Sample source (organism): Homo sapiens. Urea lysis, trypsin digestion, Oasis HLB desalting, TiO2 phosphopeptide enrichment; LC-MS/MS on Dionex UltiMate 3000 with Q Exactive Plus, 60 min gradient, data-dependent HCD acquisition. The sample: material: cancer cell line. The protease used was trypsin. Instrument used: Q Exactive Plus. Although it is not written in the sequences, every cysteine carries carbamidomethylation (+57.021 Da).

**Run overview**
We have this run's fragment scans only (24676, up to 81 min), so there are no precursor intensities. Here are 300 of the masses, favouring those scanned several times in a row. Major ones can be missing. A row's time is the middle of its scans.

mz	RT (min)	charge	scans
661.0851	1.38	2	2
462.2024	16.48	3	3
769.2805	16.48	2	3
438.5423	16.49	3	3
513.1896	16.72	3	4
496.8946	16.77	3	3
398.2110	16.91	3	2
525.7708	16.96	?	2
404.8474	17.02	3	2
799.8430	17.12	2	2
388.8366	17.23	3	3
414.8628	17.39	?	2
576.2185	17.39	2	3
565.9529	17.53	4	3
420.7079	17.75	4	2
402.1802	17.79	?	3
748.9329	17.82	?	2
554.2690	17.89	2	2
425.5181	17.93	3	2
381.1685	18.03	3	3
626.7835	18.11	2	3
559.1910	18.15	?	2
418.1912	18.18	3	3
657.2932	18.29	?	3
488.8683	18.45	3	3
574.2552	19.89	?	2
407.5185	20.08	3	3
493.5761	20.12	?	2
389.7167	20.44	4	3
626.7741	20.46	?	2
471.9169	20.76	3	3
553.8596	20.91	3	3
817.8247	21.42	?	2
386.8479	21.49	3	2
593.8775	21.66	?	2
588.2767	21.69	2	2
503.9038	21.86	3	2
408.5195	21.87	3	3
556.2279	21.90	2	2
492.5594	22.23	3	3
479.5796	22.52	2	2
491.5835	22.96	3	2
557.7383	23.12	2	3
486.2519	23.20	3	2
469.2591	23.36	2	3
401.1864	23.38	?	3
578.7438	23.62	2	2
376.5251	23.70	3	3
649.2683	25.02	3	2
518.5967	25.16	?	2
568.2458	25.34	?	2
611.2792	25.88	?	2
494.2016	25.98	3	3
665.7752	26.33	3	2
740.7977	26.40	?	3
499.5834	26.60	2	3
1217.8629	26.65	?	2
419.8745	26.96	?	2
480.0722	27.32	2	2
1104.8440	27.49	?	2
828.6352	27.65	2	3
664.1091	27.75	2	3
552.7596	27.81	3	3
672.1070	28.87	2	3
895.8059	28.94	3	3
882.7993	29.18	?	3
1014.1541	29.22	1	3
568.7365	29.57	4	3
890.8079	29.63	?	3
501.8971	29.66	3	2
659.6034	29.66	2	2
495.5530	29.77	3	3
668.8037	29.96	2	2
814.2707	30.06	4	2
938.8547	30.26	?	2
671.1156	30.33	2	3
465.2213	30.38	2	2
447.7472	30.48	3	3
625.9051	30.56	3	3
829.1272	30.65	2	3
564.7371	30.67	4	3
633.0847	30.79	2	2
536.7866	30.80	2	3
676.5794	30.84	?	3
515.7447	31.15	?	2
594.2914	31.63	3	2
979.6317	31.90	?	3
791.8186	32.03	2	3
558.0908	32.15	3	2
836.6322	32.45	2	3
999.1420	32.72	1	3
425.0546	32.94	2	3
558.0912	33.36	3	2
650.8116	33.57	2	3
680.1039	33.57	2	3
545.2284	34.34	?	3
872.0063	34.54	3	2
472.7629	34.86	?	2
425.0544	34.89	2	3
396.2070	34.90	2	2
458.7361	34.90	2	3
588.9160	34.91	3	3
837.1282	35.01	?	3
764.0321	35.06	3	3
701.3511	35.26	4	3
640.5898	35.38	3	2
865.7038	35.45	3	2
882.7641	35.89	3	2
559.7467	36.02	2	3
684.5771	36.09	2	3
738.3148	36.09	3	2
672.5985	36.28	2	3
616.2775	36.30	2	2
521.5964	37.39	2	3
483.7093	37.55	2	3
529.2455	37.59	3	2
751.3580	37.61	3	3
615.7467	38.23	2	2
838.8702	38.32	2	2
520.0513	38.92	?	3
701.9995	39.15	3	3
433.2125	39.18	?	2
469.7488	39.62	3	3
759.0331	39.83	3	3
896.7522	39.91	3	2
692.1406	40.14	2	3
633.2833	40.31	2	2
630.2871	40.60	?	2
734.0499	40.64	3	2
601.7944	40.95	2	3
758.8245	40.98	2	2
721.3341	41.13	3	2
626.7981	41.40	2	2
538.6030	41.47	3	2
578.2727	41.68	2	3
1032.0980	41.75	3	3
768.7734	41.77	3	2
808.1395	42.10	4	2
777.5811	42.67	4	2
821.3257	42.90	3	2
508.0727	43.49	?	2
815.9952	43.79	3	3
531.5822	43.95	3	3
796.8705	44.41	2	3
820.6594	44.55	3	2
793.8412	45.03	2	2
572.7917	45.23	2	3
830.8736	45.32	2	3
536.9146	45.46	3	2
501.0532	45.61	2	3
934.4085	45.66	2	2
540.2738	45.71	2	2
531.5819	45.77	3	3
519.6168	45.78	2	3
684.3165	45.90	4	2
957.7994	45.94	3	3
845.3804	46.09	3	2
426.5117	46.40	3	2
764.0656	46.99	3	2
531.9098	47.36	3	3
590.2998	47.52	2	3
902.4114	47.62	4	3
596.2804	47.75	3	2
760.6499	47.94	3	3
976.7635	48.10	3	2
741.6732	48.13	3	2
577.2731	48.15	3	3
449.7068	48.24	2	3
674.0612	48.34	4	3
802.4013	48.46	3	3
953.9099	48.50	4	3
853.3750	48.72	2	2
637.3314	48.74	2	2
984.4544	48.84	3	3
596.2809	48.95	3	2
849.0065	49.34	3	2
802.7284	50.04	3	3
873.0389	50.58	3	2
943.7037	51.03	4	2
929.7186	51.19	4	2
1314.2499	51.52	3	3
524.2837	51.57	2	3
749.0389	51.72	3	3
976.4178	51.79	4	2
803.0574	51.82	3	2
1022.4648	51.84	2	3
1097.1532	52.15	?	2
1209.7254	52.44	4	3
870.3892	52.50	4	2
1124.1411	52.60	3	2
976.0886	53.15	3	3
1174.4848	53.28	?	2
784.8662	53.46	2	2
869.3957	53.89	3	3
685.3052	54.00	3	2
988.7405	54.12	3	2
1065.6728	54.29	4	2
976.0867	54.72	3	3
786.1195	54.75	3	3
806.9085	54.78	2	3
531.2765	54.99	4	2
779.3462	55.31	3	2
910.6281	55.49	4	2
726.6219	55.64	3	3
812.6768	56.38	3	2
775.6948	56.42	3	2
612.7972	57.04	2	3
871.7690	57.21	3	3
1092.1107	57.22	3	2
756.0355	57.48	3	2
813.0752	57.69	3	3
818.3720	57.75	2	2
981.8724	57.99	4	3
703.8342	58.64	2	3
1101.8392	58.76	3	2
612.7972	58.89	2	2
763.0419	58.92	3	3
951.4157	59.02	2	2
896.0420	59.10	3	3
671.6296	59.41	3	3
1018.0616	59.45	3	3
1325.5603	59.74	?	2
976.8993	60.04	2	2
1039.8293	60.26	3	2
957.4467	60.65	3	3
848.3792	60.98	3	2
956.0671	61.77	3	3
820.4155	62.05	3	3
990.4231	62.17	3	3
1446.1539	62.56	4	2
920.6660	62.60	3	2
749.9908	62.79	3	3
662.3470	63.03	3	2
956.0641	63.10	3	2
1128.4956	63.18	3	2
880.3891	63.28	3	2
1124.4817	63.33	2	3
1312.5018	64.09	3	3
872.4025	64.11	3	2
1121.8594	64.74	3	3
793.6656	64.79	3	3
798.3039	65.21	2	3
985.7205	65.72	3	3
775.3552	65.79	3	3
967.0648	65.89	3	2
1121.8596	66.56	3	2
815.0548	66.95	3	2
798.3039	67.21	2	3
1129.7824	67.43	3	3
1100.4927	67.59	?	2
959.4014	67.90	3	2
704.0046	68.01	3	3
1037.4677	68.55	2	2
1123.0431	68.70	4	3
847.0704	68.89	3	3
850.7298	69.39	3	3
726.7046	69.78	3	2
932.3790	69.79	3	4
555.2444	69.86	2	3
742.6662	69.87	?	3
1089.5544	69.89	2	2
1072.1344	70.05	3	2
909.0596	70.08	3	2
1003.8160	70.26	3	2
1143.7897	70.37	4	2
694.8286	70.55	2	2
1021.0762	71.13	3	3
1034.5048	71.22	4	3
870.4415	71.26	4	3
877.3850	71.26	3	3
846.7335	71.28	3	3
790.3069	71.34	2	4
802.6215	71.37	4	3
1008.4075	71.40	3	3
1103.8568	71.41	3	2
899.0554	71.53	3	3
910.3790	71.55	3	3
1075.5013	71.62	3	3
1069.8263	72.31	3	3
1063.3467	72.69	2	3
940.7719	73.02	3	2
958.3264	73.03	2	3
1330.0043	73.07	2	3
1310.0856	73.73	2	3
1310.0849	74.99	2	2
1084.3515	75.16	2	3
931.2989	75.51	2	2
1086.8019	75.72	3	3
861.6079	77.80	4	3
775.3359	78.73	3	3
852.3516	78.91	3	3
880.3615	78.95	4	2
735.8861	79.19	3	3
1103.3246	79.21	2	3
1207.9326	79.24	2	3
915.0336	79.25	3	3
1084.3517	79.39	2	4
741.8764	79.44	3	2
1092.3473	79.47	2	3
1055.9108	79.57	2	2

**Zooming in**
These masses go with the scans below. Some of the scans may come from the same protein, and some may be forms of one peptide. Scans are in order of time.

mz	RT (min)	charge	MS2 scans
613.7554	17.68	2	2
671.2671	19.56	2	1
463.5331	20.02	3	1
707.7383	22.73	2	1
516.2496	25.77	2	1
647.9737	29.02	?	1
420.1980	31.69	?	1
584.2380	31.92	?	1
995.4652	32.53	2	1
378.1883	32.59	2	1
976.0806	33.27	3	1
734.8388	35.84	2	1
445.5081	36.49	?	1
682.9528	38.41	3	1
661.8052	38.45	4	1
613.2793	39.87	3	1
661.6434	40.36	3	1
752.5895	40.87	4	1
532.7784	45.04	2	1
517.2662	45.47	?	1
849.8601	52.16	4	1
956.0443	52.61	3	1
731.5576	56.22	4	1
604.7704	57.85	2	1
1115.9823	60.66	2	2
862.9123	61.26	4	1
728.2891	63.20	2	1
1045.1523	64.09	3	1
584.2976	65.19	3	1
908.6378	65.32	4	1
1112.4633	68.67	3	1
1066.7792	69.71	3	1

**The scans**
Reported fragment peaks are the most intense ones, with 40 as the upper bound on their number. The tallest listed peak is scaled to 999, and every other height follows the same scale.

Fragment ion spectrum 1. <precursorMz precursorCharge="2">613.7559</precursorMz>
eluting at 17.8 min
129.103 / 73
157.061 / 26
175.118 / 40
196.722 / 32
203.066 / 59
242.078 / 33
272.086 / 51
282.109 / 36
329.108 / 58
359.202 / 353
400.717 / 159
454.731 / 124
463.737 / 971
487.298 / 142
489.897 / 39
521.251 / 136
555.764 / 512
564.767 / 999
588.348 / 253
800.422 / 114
Rank 1: SDGS(+79.97)PDTKPSR (confident, 99%)
From: Proline-rich protein PRCC (PRCC, Q92733)
Fragment annotation: y1 175.118 | b2 203.066 | b3-H2O 242.078 | b4-H3PO4 329.108 | y3 359.202 | y7(2+) 400.717 | y9-H3PO4(2+) 463.737 | y4 487.298 | y10-H3PO4(2+) 521.251 | precursor-H3PO4(2+) 564.767 | y5 588.348 | y7 800.422

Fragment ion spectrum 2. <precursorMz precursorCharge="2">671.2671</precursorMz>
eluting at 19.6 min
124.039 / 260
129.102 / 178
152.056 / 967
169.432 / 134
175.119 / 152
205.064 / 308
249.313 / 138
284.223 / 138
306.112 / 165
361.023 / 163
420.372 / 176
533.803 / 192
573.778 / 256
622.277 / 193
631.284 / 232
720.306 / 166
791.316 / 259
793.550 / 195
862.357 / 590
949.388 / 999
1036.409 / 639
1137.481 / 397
Rank 1: GM(+15.99)TSSACNNNNR (confident, 99%)
From: Nuclear receptor coactivator 1 (NCOA1, Q15788)
Fragment annotation: y1 175.119 | b2 205.064 | b3 306.112 | y5 631.284 | y6 791.316 | y7 862.357 | y8 949.388 | y9 1036.409 | y10 1137.481

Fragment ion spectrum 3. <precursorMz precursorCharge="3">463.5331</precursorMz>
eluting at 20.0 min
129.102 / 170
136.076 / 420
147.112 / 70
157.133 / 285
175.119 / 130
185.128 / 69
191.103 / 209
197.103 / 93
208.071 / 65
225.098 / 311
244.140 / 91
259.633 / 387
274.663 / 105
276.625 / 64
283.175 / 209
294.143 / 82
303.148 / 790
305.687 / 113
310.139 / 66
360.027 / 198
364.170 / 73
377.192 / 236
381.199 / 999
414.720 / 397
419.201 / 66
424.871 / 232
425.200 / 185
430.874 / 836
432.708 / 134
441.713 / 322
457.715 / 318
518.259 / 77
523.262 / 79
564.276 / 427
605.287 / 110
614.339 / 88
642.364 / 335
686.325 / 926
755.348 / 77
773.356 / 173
Rank 1: unidentified

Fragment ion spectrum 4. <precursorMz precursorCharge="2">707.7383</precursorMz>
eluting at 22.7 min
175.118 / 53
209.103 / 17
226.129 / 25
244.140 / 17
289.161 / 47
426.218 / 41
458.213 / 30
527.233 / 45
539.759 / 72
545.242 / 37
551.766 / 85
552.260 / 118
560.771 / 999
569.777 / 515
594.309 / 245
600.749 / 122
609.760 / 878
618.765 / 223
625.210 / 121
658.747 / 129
Rank 1: SRS(+79.97)Y(+79.97)S(+79.97)PAHNR (tentative, 45%); alternatively S(+79.97)RS(+79.97)YS(+79.97)PAHNR (doubtful, 25%); alternatively S(+79.97)RSY(+79.97)S(+79.97)PAHNR (doubtful, 15%); alternatively anything else (doubtful, 15%)
The doubt is over which residue is modified.
From: Thyroid hormone receptor-associated protein 3 (THRAP3, Q9Y2W1)
Fragment annotation, assuming the first: y1 175.118 | b2-H2O 226.129 | b2 244.140 | y2 289.161 | y3 426.218 | y5 594.309 | precursor-H3PO4(2+) 658.747

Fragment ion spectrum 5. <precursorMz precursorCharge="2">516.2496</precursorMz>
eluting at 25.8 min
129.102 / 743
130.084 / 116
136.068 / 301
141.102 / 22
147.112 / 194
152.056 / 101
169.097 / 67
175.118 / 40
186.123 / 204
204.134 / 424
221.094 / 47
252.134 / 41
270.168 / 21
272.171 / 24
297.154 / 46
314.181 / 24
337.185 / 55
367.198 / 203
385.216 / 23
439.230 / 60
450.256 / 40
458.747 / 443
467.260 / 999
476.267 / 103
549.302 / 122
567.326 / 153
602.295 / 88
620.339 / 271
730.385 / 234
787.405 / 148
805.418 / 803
Rank 1: KGQAS(+79.97)LYGK (confident, 99%)
From: SWI/SNF complex subunit SMARCC1 (SMARCC1, Q92922)
Fragment annotation: y1-H2O 129.102 | y1-NH3 130.084 | y1 147.112 | b2-NH3 169.097 | b2 186.123 | y2 204.134 | b3-NH3 297.154 | b3 314.181 | y3 367.198 | b4 385.216 | precursor-H3PO4(2+) 467.260 | y5-H3PO4 549.302 | b6-H3PO4 567.326 | y6-H3PO4 620.339 | b7-H3PO4 730.385 | b8-H3PO4 787.405 | y8-H3PO4 805.418

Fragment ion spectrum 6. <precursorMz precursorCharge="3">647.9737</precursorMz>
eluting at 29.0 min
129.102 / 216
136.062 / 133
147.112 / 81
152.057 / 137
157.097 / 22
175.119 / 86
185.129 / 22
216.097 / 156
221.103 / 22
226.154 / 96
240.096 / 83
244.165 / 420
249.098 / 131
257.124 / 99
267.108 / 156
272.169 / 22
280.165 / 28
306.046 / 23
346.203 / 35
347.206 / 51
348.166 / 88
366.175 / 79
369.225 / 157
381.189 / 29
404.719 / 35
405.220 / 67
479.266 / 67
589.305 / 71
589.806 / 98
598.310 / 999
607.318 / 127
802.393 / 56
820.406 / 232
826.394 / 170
Rank 1: EHVLQSSLS(+79.97)QEHKDPK (doubtful, 35%); alternatively EHVLQSS(+79.97)LSQEHKDPK (doubtful, 35%); alternatively EHVLQS(+79.97)SLSQEHKDPK (doubtful, 20%)
The doubt is over which residue is modified.
From: DNA-binding protein RFX5 (RFX5, P48382)
Fragment annotation, assuming the first: y1-H2O 129.102 | y1 147.112 | y2-H2O 226.154 | y2 244.165 | b2-H2O 249.098 | b2 267.108 | b3-H2O 348.166 | b3 366.175 | int HKD 381.189 | b5-H2O 589.305 | b5 607.318

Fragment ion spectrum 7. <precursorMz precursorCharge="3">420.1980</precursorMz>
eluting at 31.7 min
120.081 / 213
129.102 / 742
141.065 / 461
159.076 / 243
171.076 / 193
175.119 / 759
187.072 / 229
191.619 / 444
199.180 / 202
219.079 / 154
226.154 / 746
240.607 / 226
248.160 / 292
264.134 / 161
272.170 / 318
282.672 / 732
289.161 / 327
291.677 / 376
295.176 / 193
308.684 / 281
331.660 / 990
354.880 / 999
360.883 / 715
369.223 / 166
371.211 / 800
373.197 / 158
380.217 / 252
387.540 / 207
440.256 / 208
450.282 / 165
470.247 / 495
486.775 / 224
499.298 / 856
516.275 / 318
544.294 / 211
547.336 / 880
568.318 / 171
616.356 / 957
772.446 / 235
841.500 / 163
Rank 1: RRS(+79.97)LS(+79.97)PLGGR (confident, 99%)
From: Cyclin-dependent kinase 13 (CDK13, Q14004)
Fragment annotation: y1 175.119 | b3-H3PO4(2+) 191.619 | b3(2+) 240.607 | b4-H3PO4(2+) 248.160 | y3 289.161 | b5-H3PO4(2+) 331.660 | precursor-H3PO4(3+) 387.540 | y5 499.298 | y6-H3PO4 568.318

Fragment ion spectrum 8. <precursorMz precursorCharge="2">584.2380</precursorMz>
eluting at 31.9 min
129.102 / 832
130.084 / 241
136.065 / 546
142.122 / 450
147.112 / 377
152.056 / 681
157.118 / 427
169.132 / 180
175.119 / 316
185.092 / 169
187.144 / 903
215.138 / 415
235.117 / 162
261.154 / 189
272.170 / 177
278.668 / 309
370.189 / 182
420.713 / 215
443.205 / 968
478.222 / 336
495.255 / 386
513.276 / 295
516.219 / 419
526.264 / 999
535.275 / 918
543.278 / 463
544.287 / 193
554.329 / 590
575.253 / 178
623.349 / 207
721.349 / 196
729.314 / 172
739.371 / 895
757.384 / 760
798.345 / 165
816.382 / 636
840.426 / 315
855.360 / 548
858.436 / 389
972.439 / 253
Rank 1: LTGS(+79.97)TSS(+79.97)LNK (tentative, 45%); alternatively LTGS(+79.97)TS(+79.97)SLNK (doubtful, 25%); alternatively LTGS(+79.97)T(+79.97)SSLNK (doubtful, 20%); alternatively LTGSTS(+79.97)S(+79.97)LNK (doubtful, 5%)
The doubt is over which residue is modified.
From: Isoform 2 of Exocyst complex component 1 (EXOC1, Q9NV70-2) (or a close relative)
Fragment annotation, assuming the first: y1-H2O 129.102 | y1-NH3 130.084 | y1 147.112 | a2 187.144 | b2 215.138 | y2 261.154 | y6 729.314 | y7-H3PO4 798.345 | y8-H3PO4 855.360

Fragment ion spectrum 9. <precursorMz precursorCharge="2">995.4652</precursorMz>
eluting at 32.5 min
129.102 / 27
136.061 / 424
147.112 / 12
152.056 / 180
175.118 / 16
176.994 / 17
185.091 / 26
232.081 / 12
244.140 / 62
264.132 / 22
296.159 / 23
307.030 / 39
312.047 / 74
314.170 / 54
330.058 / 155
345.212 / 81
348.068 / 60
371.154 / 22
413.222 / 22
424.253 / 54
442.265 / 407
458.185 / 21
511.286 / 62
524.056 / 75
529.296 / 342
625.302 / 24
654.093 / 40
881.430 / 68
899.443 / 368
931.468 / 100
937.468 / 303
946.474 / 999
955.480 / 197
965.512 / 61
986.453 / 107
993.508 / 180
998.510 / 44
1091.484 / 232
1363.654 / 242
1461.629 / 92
Rank 1: RSSQPS(+79.97)PTAVPASDSPPTK (tentative, 60%); alternatively RSSQPSPT(+79.97)AVPASDSPPTK (doubtful, 15%); alternatively RSS(+79.97)QPSPTAVPASDSPPTK (doubtful, 10%)
The doubt is over which residue is modified.
From: MAP7 domain-containing protein 1 (MAP7D1, Q3KQU3)
Fragment annotation, assuming the first: y1-H2O 129.102 | y1 147.112 | int SP 185.091 | b2 244.140 | int PPT 296.159 | y3 345.212 | int PASD 371.154 | y4-H2O 424.253 | y4 442.265 | int PASDS 458.185 | y5-H2O 511.286 | y5 529.296 | b6-H3PO4 625.302 | y9-H2O 881.430 | y9 899.443 | precursor-H3PO4(2+) 946.474 | precursor-H2O(2+) 986.453 | b10-H3PO4 993.508 | y10 998.510 | b10 1091.484 | b14-H3PO4 1363.654 | b14 1461.629

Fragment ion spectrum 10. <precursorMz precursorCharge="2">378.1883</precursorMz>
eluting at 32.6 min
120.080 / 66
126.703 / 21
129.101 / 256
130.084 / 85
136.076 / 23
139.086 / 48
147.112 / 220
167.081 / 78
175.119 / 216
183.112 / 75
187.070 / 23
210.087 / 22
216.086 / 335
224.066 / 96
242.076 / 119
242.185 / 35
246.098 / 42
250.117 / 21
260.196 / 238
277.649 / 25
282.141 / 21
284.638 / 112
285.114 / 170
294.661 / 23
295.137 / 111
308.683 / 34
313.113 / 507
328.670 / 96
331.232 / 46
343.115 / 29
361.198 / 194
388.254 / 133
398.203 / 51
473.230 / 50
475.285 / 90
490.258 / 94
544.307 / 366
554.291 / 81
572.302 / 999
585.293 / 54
Rank 1: LS(+79.97)SGALK (confident, 99%)
From: DNA-binding protein RFX5 (RFX5, P48382)
Fragment annotation: y1-H2O 129.101 | y1-NH3 130.084 | y1 147.112 | b2-H3PO4 183.112 | y2-H2O 242.185 | y2 260.196 | y3 331.232 | y4 388.254 | b5-H3PO4 398.203 | y5 475.285 | y6-H3PO4 544.307

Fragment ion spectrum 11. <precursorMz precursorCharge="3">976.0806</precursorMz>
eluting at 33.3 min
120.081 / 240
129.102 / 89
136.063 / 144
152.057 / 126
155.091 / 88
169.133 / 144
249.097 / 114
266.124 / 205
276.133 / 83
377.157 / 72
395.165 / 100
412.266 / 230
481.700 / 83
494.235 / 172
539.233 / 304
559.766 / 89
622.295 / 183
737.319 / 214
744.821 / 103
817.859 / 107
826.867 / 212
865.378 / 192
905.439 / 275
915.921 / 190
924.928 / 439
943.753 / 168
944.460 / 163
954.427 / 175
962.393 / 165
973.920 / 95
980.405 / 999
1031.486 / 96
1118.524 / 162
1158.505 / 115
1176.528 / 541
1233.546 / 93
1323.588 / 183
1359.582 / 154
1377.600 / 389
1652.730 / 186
Rank 1: HQEVQDQDPVFQGSDSSGYQS(+79.97)DHKK (confident, 98%)
From: DNA-directed RNA polymerase I subunit RPA43 (POLR1F, Q3B726)
Fragment annotation: F immonium 120.081 | y1-H2O 129.102 | b2-NH3 249.097 | b2 266.124 | int FQ 276.133 | b3-H2O 377.157 | b3 395.165 | y3 412.266 | b8-H2O(2+) 481.700 | b4 494.235 | b9(2+) 539.233 | y10-H3PO4(2+) 559.766 | b5 622.295 | b6 737.319 | y15-H3PO4(2+) 826.867 | b7 865.378 | y17-H3PO4(2+) 924.928 | y8-H3PO4 944.460 | b8-H2O 962.393 | y17(2+) 973.920 | b8 980.405 | y9-H3PO4 1031.486 | y10-H3PO4 1118.524 | b10-H2O 1158.505 | b10 1176.528 | y11-H3PO4 1233.546 | b11 1323.588 | y13-H3PO4 1377.600 | y15-H3PO4 1652.730

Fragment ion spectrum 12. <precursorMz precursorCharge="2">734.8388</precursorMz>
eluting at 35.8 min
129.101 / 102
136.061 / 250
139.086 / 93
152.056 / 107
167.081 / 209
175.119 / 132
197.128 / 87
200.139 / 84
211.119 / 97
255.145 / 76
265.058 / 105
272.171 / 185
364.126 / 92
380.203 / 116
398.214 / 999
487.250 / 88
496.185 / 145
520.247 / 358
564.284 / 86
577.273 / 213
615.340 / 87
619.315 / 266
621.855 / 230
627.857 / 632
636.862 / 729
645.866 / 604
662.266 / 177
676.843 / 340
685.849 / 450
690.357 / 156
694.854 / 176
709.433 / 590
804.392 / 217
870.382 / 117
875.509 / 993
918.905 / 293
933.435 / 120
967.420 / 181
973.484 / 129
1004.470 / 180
Rank 1: ARST(+79.97)PS(+79.97)PVLQPR (fairly confident, 85%); alternatively anything else (doubtful, 15%)
From: Histone-lysine N-methyltransferase, H3 lysine-79 specific (DOT1L, Q8TEK3)
Fragment annotation: y1 175.119 | b2-NH3 211.119 | y2-NH3 255.145 | y2 272.171 | int S(+79.97)PV 364.126 | b4-H3PO4 398.214 | y8(2+) 487.250 | b4 496.185 | b6-H3PO4 662.266 | precursor-H3PO4(2+) 685.849 | y6 709.433 | y8-H3PO4 875.509 | y8 973.484

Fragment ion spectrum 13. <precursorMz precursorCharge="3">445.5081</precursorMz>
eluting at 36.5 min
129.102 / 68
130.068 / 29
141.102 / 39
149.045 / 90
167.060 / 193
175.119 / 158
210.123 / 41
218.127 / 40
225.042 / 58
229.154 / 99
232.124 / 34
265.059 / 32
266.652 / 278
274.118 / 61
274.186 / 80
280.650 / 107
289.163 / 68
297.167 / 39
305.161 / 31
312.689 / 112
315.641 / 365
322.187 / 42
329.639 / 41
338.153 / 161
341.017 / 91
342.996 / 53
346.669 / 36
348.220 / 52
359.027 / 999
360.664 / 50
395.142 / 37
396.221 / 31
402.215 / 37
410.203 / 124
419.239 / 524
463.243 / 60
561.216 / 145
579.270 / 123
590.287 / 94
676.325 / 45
Rank 1: ARS(+79.97)PS(+79.97)PCPFR (confident, 99%)
From: Inositol-trisphosphate 3-kinase B (ITPKB, P27987)
Fragment annotation: y1 175.119 | y3(2+) 210.123 | b3-H3PO4 297.167 | y2-NH3 305.161 | y2 322.187 | b6-H3PO4(2+) 329.639 | b3 395.142 | y3-NH3 402.215 | y3 419.239 | b5-H3PO4 561.216 | y4 579.270 | y5 676.325

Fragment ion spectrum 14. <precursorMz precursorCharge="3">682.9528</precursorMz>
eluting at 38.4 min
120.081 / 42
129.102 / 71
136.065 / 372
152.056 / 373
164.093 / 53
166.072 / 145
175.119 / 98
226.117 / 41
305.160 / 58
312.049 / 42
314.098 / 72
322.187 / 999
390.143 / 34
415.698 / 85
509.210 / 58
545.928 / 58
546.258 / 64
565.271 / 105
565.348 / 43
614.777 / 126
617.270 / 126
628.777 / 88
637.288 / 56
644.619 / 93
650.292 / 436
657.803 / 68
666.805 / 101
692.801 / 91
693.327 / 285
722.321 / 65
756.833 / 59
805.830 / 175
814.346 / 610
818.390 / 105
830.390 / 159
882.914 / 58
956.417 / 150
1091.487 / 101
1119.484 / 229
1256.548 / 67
Rank 1: S(+79.97)DEFRPQNYHQQDFR (confident, 99%)
From: Chromodomain-helicase-DNA-binding protein 2 (CHD2, O14647)
Fragment annotation: F immonium 120.081 | y1 175.119 | int PQ 226.117 | y2-NH3 305.160 | b3-H3PO4 314.098 | y2 322.187 | y6(2+) 415.698 | int HQQD 509.210 | y12(3+) 545.928 | y12(3+) 13C 546.258 | y4 565.271 | b5-H3PO4 617.270 | b10-H3PO4(2+) 628.777 | precursor-H3PO4(3+) 650.292 | y10-H2O(2+) 657.803 | y10(2+) 666.805 | b11-H3PO4(2+) 692.801 | y5 693.327 | b12-H3PO4(2+) 756.833 | b13-H3PO4(2+) 814.346 | y12(2+) 818.390 | y6 830.390 | y13(2+) 882.914 | b8-H3PO4 956.417 | b9-H3PO4 1119.484 | b10-H3PO4 1256.548

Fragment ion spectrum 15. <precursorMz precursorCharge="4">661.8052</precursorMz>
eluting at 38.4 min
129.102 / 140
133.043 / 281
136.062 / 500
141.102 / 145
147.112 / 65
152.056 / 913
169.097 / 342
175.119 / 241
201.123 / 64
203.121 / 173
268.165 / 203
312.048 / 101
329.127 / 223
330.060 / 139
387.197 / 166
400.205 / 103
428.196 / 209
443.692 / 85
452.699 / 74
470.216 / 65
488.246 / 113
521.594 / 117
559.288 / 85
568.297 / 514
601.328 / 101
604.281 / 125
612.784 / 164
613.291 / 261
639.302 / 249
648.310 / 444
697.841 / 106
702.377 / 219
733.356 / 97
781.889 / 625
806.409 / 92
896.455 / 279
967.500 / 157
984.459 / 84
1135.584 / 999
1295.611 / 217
Rank 1: HKS(+79.97)TSSTLCPAVCPAAGHTLTPDR (doubtful, 25%); alternatively HKSTS(+79.97)STLCPAVCPAAGHTLTPDR (doubtful, 20%); alternatively HKSTSS(+79.97)TLCPAVCPAAGHTLTPDR (doubtful, 20%); alternatively HKSTSST(+79.97)LCPAVCPAAGHTLTPDR (doubtful, 15%); alternatively anything else (doubtful, 20%)
The doubt is over which residue is modified.
From: Guanine nucleotide exchange factor for Rab-3A (RAB3IL1, Q8TBN0)
Fragment annotation, assuming the first: C(cam) immonium 133.043 | int PA-CO 141.102 | int PA 169.097 | y1 175.119 | int PAV 268.165 | int CPA 329.127 | y3 387.197 | int CPAV 428.196 | b8-H2O(2+) 452.699 | y4 488.246 | y15(3+) 521.594 | y11-H2O(2+) 559.288 | y11(2+) 568.297 | y5 601.328 | y12-H2O(2+) 639.302 | y12(2+) 648.310 | y13(2+) 697.841 | y6 702.377 | y14(2+) 733.356 | y15(2+) 781.889 | y8 896.455 | y9 967.500 | b9-H3PO4 984.459 | y11 1135.584 | y12 1295.611

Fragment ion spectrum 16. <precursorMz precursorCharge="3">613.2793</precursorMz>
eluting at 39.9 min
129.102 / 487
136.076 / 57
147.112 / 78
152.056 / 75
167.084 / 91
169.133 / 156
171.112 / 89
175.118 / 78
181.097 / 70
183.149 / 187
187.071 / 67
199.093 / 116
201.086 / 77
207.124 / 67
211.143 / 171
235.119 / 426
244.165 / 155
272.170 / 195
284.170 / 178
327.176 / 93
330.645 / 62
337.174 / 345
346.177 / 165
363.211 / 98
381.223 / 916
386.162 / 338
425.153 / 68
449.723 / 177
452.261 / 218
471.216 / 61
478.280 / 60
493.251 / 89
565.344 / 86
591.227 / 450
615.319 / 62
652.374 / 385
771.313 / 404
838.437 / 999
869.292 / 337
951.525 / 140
Rank 1: TRS(+79.97)PS(+79.97)PTLGESLAPHK (leaning, 80%); alternatively T(+79.97)RSPS(+79.97)PTLGESLAPHK (doubtful, 15%)
The doubt is over which residue is modified.
From: Pleckstrin homology-like domain family B member 1 (PHLDB1, Q86UU1)
Fragment annotation, assuming the first: y1-H2O 129.102 | y1 147.112 | int LG 171.112 | int GE 187.071 | int PH-CO 207.124 | int PH 235.119 | y2 284.170 | b3-H3PO4 327.176 | y3-H2O 363.211 | y3 381.223 | b3 425.153 | y4 452.261 | y5 565.344 | b5-H3PO4 591.227 | y6 652.374 | y8 838.437 | b7-H2O 869.292 | y9 951.525

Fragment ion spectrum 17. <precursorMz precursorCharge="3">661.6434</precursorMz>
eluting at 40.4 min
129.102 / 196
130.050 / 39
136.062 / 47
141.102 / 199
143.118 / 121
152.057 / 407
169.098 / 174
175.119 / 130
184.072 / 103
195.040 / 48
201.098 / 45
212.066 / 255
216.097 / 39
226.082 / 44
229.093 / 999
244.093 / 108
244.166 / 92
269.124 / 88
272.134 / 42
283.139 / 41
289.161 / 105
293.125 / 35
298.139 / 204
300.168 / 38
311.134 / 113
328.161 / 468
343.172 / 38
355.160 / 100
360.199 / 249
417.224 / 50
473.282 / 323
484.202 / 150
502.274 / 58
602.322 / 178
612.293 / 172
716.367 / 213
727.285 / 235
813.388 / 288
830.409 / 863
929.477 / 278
Rank 1: NNVPAEGENEVNNELANR (confident, 99%)
From: CYFIP-related Rac1 interactor B (CYRIB, Q9NUQ9)
Fragment annotation: int PA-CO 141.102 | int PA 169.098 | y1 175.119 | a2 201.098 | b2-NH3 212.066 | int EN-CO 216.097 | int EN-H2O 226.082 | b2 229.093 | int EN 244.093 | y2-NH3 272.134 | y2 289.161 | int PAE 298.139 | a3 300.168 | b3-NH3 311.134 | b3 328.161 | y3-NH3 343.172 | int PAEG 355.160 | y3 360.199 | y4 473.282 | int PAEGE 484.202 | y5 602.322 | y6 716.367 | y7-NH3 813.388 | y7 830.409 | y8 929.477

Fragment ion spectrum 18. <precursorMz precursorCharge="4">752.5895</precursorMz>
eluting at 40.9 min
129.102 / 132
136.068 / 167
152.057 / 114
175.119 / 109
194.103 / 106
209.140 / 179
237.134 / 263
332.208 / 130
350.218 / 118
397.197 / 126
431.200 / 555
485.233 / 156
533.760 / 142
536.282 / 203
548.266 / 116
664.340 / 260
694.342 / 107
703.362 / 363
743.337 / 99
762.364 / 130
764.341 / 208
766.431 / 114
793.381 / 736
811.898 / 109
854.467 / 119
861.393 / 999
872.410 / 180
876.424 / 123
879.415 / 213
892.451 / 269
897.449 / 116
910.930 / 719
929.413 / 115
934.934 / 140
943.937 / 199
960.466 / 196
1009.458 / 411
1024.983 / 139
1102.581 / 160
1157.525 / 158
Rank 1: HVIADQEVMETNRVES(+79.97)VEPSENEASK (confident, 99%)
From: Pinin (PNN, Q9H307)
Fragment annotation: y1-H2O 129.102 | a2 209.140 | b2 237.134 | b3-H2O 332.208 | b3 350.218 | b7(2+) 397.197 | y8(2+) 431.200 | b5 536.282 | y5 548.266 | b6 664.340 | b13(2+) 762.364 | y7 764.341 | b7 793.381 | b14(2+) 811.898 | y8 861.393 | b15(2+) 876.424 | y16-H3PO4(2+) 879.415 | b8 892.451 | b16-H3PO4(2+) 910.930 | y17-H3PO4(2+) 943.937 | b17-H3PO4(2+) 960.466 | b17(2+) 1009.458 | b18-H3PO4(2+) 1024.983

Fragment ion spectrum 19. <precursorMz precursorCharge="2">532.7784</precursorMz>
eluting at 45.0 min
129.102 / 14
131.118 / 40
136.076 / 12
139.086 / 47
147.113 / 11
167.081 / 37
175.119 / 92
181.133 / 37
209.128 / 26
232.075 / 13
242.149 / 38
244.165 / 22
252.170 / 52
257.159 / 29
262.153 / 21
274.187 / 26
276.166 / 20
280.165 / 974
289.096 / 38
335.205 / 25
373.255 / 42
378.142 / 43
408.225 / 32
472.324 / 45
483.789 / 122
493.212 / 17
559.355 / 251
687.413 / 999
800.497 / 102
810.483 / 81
Rank 1: S(+79.97)PLQSVVVR (confident, 99%)
From: Thyroid hormone receptor-associated protein 3 (THRAP3, Q9Y2W1)
Fragment annotation: b2-H3PO4 167.081 | y1 175.119 | int LQ 242.149 | y2-NH3 257.159 | y2 274.187 | b3-H3PO4 280.165 | y6-H2O(2+) 335.205 | y3 373.255 | b3 378.142 | b4-H3PO4 408.225 | y4 472.324 | precursor-H3PO4(2+) 483.789 | y5 559.355 | y6 687.413 | y7 800.497

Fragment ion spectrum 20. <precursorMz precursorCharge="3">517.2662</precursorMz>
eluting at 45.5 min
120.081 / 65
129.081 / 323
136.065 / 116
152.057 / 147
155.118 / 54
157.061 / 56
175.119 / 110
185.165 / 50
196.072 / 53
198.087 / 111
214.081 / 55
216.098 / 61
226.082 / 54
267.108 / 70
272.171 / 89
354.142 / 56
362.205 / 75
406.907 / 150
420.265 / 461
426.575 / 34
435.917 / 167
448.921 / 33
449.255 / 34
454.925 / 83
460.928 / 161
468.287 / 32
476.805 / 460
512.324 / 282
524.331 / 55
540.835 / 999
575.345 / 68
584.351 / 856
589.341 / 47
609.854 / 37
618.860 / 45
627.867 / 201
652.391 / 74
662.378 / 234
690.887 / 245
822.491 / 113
Rank 1: AGSS(+79.97)SGALGLQLRPR (tentative, 50%); alternatively AGS(+79.97)SSGALGLQLRPR (tentative, 40%); alternatively AGSSS(+79.97)GALGLQLRPR (doubtful, 10%)
The doubt is over which residue is modified.
From: POLG alternative reading frame (POLGARF, A0A3B3IS91)
Fragment annotation, assuming the first: y1 175.119 | b3-H2O 198.087 | b3 216.098 | y2 272.171 | y7(2+) 420.265 | y8(2+) 476.805 | y9(2+) 512.324 | y4-NH3 524.331 | y10(2+) 540.835 | y11-H2O(2+) 575.345 | y11(2+) 584.351 | y12-H3PO4(2+) 618.860 | y5-NH3 652.391 | y13-H3PO4(2+) 662.378 | y14-H3PO4(2+) 690.887 | y7-NH3 822.491

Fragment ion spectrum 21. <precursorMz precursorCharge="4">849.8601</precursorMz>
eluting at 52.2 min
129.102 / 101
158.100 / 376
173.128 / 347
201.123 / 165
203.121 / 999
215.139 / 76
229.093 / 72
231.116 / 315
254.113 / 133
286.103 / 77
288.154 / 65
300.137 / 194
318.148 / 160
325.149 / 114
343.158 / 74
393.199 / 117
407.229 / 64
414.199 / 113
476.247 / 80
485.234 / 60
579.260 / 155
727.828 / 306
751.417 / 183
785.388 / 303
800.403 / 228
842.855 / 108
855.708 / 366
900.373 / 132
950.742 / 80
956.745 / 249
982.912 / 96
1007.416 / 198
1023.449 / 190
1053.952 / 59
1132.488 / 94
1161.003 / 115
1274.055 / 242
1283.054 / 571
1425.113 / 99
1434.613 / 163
Rank 1: MVSISSEPFGHLVDDDDIS(+79.97)DQEDHRSEEK (fairly confident, 90%)
From: EARP and GARP complex-interacting protein 1 (EIPR1, Q53HC9)
Fragment annotation: y1-H2O 129.102 | int SI-CO 173.128 | int SI 201.123 | a2 203.121 | b2 231.116 | int SIS 288.154 | b3-H2O 300.137 | b3 318.148 | y6(2+) 393.199 | y9(2+) 579.260 | y12-H3PO4(2+) 727.828 | y6 785.388 | y14-H3PO4(2+) 842.855 | y15-H3PO4(2+) 900.373 | y17-H3PO4(2+) 1007.416 | y19-H3PO4(2+) 1132.488 | y20-H3PO4(2+) 1161.003 | y22-H3PO4(2+) 1283.054 | y25-H3PO4(2+) 1434.613

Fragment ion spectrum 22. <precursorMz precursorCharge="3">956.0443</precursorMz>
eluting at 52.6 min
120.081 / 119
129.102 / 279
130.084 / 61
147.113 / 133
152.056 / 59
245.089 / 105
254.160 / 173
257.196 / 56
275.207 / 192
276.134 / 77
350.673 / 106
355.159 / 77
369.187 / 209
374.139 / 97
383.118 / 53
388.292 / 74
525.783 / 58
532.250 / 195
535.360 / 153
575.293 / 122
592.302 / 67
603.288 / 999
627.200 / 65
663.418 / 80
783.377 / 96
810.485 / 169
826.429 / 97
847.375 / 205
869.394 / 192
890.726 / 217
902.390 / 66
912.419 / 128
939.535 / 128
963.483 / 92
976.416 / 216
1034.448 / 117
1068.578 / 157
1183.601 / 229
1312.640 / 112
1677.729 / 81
Rank 1: RPDYAPM(+15.99)ES(+79.97)S(+79.97)DEEDEEFQFIKK (confident, 99%)
From: Microfibrillar-associated protein 1 (MFAP1, P55081)
Fragment annotation: F immonium 120.081 | y1-H2O 129.102 | y1-NH3 130.084 | y1 147.113 | b2 254.160 | y2-H2O 257.196 | y2 275.207 | int FQ 276.134 | b6(2+) 350.673 | b3 369.187 | int PM(+15.99)E 374.139 | y3 388.292 | y8-H2O(2+) 525.783 | b4 532.250 | y4 535.360 | a5 575.293 | y9(2+) 592.302 | b5 603.288 | y5 663.418 | b7-CH4SO 783.377 | y6 810.485 | b7 847.375 | b8-CH4SO 912.419 | y7 939.535 | b8 976.416 | y8 1068.578 | y9 1183.601 | y10 1312.640

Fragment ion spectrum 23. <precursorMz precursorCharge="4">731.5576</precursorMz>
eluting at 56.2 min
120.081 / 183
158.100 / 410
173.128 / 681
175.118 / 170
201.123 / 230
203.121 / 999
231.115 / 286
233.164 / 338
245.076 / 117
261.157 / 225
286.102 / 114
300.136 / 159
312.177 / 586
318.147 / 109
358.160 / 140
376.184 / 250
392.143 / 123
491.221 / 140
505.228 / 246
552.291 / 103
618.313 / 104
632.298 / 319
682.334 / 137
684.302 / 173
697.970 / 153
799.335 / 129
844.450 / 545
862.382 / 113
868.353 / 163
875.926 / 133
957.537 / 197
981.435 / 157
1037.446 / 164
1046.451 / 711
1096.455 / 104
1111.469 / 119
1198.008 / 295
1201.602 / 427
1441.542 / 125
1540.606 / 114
Compared with scan 21, the neutral mass is about 473.21 Da lighter. The peaks in common include scan 21's b2 and b3. Moved by the same mass: scan 21's y6 to 312.177 (y2 here).
Rank 1: MVSISSEPFGHLVDDDDIS(+79.97)DQEDHR (confident, 99%)
From: EARP and GARP complex-interacting protein 1 (EIPR1, Q53HC9)
Fragment annotation: F immonium 120.081 | int SI-CO 173.128 | y1 175.118 | int SI 201.123 | a2 203.121 | b2 231.115 | int ED 245.076 | b3-H2O 300.136 | y2 312.177 | b3 318.147 | y8-H3PO4(2+) 491.221 | int PFGHL 552.291 | y5 684.302 | y6 799.335 | y7-H3PO4 868.353 | y8-H3PO4 981.435 | y18-H3PO4(2+) 1046.451 | y9-H3PO4 1096.455 | y21-H3PO4(2+) 1198.008 | y12-H3PO4 1441.542 | y13-H3PO4 1540.606

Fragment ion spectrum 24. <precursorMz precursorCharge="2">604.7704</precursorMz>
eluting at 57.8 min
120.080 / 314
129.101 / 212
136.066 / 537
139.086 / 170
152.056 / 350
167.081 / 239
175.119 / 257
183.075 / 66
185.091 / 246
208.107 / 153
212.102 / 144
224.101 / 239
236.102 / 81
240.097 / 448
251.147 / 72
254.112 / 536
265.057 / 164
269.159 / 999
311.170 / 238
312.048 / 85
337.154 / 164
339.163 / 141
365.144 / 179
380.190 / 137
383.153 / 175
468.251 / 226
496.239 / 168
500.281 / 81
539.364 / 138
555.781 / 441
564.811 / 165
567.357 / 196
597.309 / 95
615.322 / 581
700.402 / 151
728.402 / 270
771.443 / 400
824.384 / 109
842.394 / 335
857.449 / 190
Rank 1: S(+79.97)PSELFAQHI (fairly confident, 90%); alternatively SPS(+79.97)ELFAQHI (doubtful, 5%)
The doubt is over which residue is modified.
From: Thyroid hormone receptor-associated protein 3 (THRAP3, Q9Y2W1)
Fragment annotation, assuming the first: F immonium 120.080 | b2-H3PO4 167.081 | int PS 185.091 | y2-H2O 251.147 | b3-H3PO4 254.112 | b2 265.057 | y2 269.159 | y3-NH3 380.190 | b4-H3PO4 383.153 | y4 468.251 | b5-H3PO4 496.239 | precursor-H3PO4(2+) 555.781 | y5 615.322 | y6 728.402 | b8-H3PO4 842.394 | y7 857.449

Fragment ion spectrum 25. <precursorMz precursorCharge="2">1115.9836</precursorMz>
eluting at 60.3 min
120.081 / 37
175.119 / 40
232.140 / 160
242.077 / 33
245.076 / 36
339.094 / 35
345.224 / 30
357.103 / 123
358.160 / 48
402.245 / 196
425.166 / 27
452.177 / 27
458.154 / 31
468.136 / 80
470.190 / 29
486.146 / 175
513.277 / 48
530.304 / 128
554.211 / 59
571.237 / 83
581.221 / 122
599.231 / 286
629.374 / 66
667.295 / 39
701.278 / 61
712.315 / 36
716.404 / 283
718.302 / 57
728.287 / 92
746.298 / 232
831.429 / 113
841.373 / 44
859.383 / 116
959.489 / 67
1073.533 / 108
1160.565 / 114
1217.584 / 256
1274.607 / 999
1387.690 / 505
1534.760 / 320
Rank 1: GS(+79.97)DDELFLGGSNQDSVQGLGR (confident, 99%)
From: Hypermethylated in cancer 2 protein (HIC2, Q96JB3)
Fragment annotation: F immonium 120.081 | y1 175.119 | y2 232.140 | b3-H3PO4 242.077 | int DE 245.076 | y3 345.224 | b4-H3PO4 357.103 | int DEL 358.160 | y4 402.245 | b5-H3PO4 486.146 | y5-NH3 513.277 | y5 530.304 | b6-H3PO4 599.231 | y6 629.374 | y7 716.404 | b7-H3PO4 746.298 | y8 831.429 | b8-H3PO4 859.383 | y9 959.489 | y10 1073.533 | y11 1160.565 | y12 1217.584 | y13 1274.607 | y14 1387.690 | y15 1534.760

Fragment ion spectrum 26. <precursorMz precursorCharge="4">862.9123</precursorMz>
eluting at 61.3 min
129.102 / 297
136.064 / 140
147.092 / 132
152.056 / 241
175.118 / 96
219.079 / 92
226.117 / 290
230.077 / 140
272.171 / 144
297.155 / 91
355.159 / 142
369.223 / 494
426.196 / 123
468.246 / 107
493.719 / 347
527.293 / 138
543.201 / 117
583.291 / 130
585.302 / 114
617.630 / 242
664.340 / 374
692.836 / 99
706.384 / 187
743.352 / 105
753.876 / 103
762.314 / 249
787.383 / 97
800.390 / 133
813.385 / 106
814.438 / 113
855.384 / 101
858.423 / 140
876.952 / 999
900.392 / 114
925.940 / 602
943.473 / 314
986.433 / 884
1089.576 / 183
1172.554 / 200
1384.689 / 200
Rank 1: GVSALEKEEPDSENIPQELLSNLGHPES(+79.97)PPR (fairly confident, 90%)
From: S-phase kinase-associated protein 2 (SKP2, Q13309)
Fragment annotation: a2 129.102 | y1 175.118 | b3-H2O 226.117 | y2 272.171 | b4-H2O 297.155 | int PQE 355.159 | y3 369.223 | int IPQE 468.246 | int PDSEN 543.201 | y16(3+) 617.630 | y6-H3PO4 664.340 | y6 762.314 | y14(2+) 813.385 | y16-H3PO4(2+) 876.952 | y16(2+) 925.940 | b9 943.473

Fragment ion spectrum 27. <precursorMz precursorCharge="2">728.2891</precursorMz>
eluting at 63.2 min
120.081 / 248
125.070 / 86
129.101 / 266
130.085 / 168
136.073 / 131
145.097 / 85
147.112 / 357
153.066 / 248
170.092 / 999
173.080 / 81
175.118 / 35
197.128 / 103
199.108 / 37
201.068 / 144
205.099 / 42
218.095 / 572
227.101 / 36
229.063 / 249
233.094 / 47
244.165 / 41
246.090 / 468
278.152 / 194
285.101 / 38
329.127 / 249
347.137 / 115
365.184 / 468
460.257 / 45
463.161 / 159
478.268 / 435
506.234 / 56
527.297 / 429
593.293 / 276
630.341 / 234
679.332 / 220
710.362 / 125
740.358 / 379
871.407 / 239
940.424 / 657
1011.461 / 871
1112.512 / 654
Rank 1: unknown

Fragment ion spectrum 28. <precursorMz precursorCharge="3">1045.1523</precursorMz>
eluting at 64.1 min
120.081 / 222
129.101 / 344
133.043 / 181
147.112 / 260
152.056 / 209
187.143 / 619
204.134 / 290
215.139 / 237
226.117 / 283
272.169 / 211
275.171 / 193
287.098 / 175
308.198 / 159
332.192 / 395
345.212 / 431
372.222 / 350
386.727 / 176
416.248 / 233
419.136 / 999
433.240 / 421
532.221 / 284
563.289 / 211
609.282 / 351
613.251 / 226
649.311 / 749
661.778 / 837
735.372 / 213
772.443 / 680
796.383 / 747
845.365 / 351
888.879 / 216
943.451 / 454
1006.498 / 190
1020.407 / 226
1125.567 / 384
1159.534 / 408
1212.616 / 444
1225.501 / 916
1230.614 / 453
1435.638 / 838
Rank 1: (-17.03)-QFCLQNAQHDPLLTGVSSS(+79.97)TNPFRPQK (doubtful, 30%); alternatively (-17.03)-QFCLQNAQHDPLLTGVSS(+79.97)STNPFRPQK (doubtful, 30%); alternatively (-17.03)-QFCLQNAQHDPLLTGVSSST(+79.97)NPFRPQK (doubtful, 15%); alternatively (-17.03)-QFCLQNAQHDPLLTGVS(+79.97)SSTNPFRPQK (doubtful, 10%)
The doubt is over which residue is modified.
From: Guanine nucleotide-binding protein G(I)/G(S)/G(O) subunit gamma-5 (GNG5, P63218) (or a close relative)
Fragment annotation, assuming the first: F immonium 120.081 | y1-H2O 129.101 | C(cam) immonium 133.043 | y1 147.112 | int LT-CO 187.143 | int LT 215.139 | int PQ 226.117 | y2 275.171 | y3 372.222 | y6(2+) 386.727 | b3 419.136 | b4 532.221 | b10(2+) 613.251 | b11(2+) 661.778 | y6 772.443 | b7 845.365 | b10 1225.501 | y11-H3PO4 1230.614 | b12 1435.638

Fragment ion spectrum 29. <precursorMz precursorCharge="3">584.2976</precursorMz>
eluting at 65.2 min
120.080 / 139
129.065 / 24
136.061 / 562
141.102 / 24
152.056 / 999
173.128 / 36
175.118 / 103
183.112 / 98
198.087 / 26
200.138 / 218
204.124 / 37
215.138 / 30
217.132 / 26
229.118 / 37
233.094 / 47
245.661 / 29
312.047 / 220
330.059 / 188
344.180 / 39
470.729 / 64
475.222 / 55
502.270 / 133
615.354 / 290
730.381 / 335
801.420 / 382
Rank 1: MTELFQSLADLNNVR (confident, 99%)
From: Utrophin (UTRN, P46939)
Fragment annotation: F immonium 120.080 | y1 175.118 | b2 233.094 | int TEL 344.180 | b4 475.222 | y4 502.270 | y5 615.354 | y6 730.381 | y7 801.420

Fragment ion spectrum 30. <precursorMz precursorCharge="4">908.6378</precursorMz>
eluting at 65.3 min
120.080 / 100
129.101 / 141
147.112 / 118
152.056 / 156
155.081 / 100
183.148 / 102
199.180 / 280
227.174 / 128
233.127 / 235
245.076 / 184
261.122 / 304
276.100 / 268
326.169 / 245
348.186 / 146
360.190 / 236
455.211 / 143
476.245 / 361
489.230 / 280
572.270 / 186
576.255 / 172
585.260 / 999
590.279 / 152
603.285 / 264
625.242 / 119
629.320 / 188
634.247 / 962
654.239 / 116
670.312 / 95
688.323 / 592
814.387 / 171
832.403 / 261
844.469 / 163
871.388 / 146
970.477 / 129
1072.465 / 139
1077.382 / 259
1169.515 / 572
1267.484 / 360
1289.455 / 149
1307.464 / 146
Rank 1: LIPLDEECSMDETPYVETLEPGGSGGS(+79.97)PDGAGGSK (tentative, 60%); alternatively anything else (tentative, 40%)
From: Serine/threonine-protein phosphatase 1 regulatory subunit 10 (PPP1R10, Q96QC0), if the peptide is right
Fragment annotation: y1-H2O 129.101 | y1 147.112 | int PG 155.081 | a2 199.180 | b2 227.174 | int PY-CO 233.127 | int DE 245.076 | int PY 261.122 | int PLD 326.169 | y4 348.186 | int PYV 360.190 | int PLDE 455.211 | y6 476.245 | int PYVE 489.230 | y15-H3PO4(2+) 585.260 | int PYVET 590.279 | y15-H2O(2+) 625.242 | y15(2+) 634.247 | y8-H2O 670.312 | y8 688.323 | y11-H3PO4 871.388 | y14-H3PO4 1072.465 | y15-H3PO4 1169.515 | y15 1267.484

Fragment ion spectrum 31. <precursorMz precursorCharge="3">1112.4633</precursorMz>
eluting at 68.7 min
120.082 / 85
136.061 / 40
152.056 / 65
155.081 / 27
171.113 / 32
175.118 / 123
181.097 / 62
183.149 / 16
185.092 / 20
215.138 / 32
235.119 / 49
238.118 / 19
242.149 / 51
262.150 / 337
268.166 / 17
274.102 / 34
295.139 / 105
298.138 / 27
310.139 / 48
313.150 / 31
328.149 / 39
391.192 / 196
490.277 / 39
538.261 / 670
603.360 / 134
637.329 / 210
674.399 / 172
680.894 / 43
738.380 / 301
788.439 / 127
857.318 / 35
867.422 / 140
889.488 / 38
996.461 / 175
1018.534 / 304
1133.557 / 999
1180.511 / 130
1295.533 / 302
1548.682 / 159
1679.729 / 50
Rank 1: RYGLLANTEDPTEMAS(+79.97)LDS(+79.97)DEETVFESR (tentative, 60%); alternatively RYGLLANTEDPT(+79.97)EMASLDS(+79.97)DEETVFESR (tentative, 40%)
The doubt is over which residue is modified.
From: Protein FAM174C (FAM174C, Q9BVV8)
Fragment annotation, assuming the first: F immonium 120.082 | int GL 171.113 | y1 175.118 | y2 262.150 | int PTE-H2O 310.139 | int PTE 328.149 | y3 391.192 | b4 490.277 | y4 538.261 | b5 603.360 | y5 637.329 | b6 674.399 | y6 738.380 | b7 788.439 | y7 867.422 | b8 889.488 | y8 996.461 | b9 1018.534 | b10 1133.557 | y10-H3PO4 1180.511 | y11-H3PO4 1295.533

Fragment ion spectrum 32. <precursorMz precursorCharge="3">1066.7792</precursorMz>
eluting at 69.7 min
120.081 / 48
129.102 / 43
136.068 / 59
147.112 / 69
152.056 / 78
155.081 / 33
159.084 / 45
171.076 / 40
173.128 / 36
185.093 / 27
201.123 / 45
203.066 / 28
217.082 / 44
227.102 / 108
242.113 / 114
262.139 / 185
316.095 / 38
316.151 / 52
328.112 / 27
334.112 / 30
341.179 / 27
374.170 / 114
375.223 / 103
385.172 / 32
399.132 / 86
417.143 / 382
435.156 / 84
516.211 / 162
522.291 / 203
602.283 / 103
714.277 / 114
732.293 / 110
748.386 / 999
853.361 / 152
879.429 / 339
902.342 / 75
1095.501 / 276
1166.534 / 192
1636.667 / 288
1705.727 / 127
Rank 1: DSMTVSEVTASISSPS(+79.97)EEDASEMPEFLDK (leaning, 80%); alternatively anything else (doubtful, 20%)
From: Lipopolysaccharide-responsive and beige-like anchor protein (LRBA, P50851), if the peptide is right
Fragment annotation: F immonium 120.081 | y1-H2O 129.102 | y1 147.112 | int TV-CO 173.128 | int SP 185.093 | int TV 201.123 | b2 203.066 | int SE 217.082 | int PE 227.102 | y2 262.139 | b3-H2O 316.095 | int VSE 316.151 | b3 334.112 | int PEF 374.170 | y3 375.223 | b4-H2O 417.143 | b4 435.156 | b5-H2O 516.211 | y4 522.291 | int PEFLD 602.283 | b7-H2O 732.293 | y6 748.386 | y15-H3PO4(2+) 853.361 | y7 879.429 | y15(2+) 902.342 | y9 1095.501 | y10 1166.534 | y15-H3PO4 1705.727

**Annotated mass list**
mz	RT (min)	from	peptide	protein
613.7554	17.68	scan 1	SDGS(+79.97)PDTKPSR	PRCC
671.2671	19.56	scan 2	GM(+15.99)TSSACNNNNR	NCOA1
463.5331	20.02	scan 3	unknown	-
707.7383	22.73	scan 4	SRS(+79.97)Y(+79.97)S(+79.97)PAHNR (site uncertain)	THRAP3
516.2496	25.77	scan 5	KGQAS(+79.97)LYGK	SMARCC1
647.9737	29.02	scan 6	EHVLQSSLS(+79.97)QEHKDPK (site uncertain)	RFX5
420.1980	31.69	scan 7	RRS(+79.97)LS(+79.97)PLGGR	CDK13
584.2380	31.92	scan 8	LTGS(+79.97)TSS(+79.97)LNK (site uncertain)	EXOC1 (or a close relative)
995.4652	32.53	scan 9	RSSQPS(+79.97)PTAVPASDSPPTK (site uncertain)	MAP7D1
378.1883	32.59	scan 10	LS(+79.97)SGALK	RFX5
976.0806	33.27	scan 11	HQEVQDQDPVFQGSDSSGYQS(+79.97)DHKK	POLR1F
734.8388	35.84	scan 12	ARST(+79.97)PS(+79.97)PVLQPR	DOT1L
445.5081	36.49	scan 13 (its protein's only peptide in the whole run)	ARS(+79.97)PS(+79.97)PCPFR	ITPKB (rests on one peptide)
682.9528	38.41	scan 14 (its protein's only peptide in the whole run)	S(+79.97)DEFRPQNYHQQDFR	CHD2 (rests on one peptide)
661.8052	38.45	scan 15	HKS(+79.97)TSSTLCPAVCPAAGHTLTPDR (site uncertain)	RAB3IL1
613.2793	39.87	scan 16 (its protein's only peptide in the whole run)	TRS(+79.97)PS(+79.97)PTLGESLAPHK (site uncertain)	PHLDB1 (rests on one peptide)
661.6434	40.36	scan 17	NNVPAEGENEVNNELANR	CYRIB
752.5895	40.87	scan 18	HVIADQEVMETNRVES(+79.97)VEPSENEASK	PNN
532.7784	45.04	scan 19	S(+79.97)PLQSVVVR	THRAP3
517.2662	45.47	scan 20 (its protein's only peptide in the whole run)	AGSS(+79.97)SGALGLQLRPR (site uncertain)	POLGARF (rests on one peptide)
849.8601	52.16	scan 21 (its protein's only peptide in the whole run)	MVSISSEPFGHLVDDDDIS(+79.97)DQEDHRSEEK	EIPR1 (rests on one peptide)
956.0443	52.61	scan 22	RPDYAPM(+15.99)ES(+79.97)S(+79.97)DEEDEEFQFIKK	MFAP1
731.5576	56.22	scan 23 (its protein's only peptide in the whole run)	MVSISSEPFGHLVDDDDIS(+79.97)DQEDHR	EIPR1 (rests on one peptide)
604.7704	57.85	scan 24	S(+79.97)PSELFAQHI (site uncertain)	THRAP3
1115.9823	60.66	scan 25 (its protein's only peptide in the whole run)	GS(+79.97)DDELFLGGSNQDSVQGLGR	HIC2 (rests on one peptide)
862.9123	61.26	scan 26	GVSALEKEEPDSENIPQELLSNLGHPES(+79.97)PPR	SKP2
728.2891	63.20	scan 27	unknown	-
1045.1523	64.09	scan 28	(-17.03)-QFCLQNAQHDPLLTGVSSS(+79.97)TNPFRPQK (site uncertain)	GNG5 (or a close relative)
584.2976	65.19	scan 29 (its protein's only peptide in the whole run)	MTELFQSLADLNNVR	UTRN (rests on one peptide)
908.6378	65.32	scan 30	LIPLDEECSMDETPYVETLEPGGSGGS(+79.97)PDGAGGSK (uncertain)	PPP1R10, if the peptide is right
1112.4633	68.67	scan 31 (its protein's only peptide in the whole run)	RYGLLANTEDPTEMAS(+79.97)LDS(+79.97)DEETVFESR (site uncertain)	FAM174C (rests on one peptide)
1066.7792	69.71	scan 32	DSMTVSEVTASISSPS(+79.97)EEDASEMPEFLDK (uncertain)	LRBA, if the peptide is right

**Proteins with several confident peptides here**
- Scans 4, 19 and 24: 3 peptides of Thyroid hormone receptor-associated protein 3 (THRAP3, Q9Y2W1). These scans cover residues 51-60, 253-261 and 622-631 of its 955 residues.
- Scans 6 and 10: 2 peptides of DNA-binding protein RFX5 (RFX5, P48382). These scans cover residues 355-361 and 597-612 of its 616 residues.
- Scans 21 and 23: 2 peptides of EARP and GARP complex-interacting protein 1 (EIPR1, Q53HC9). These scans cover residues 302-330 of its 387 residues.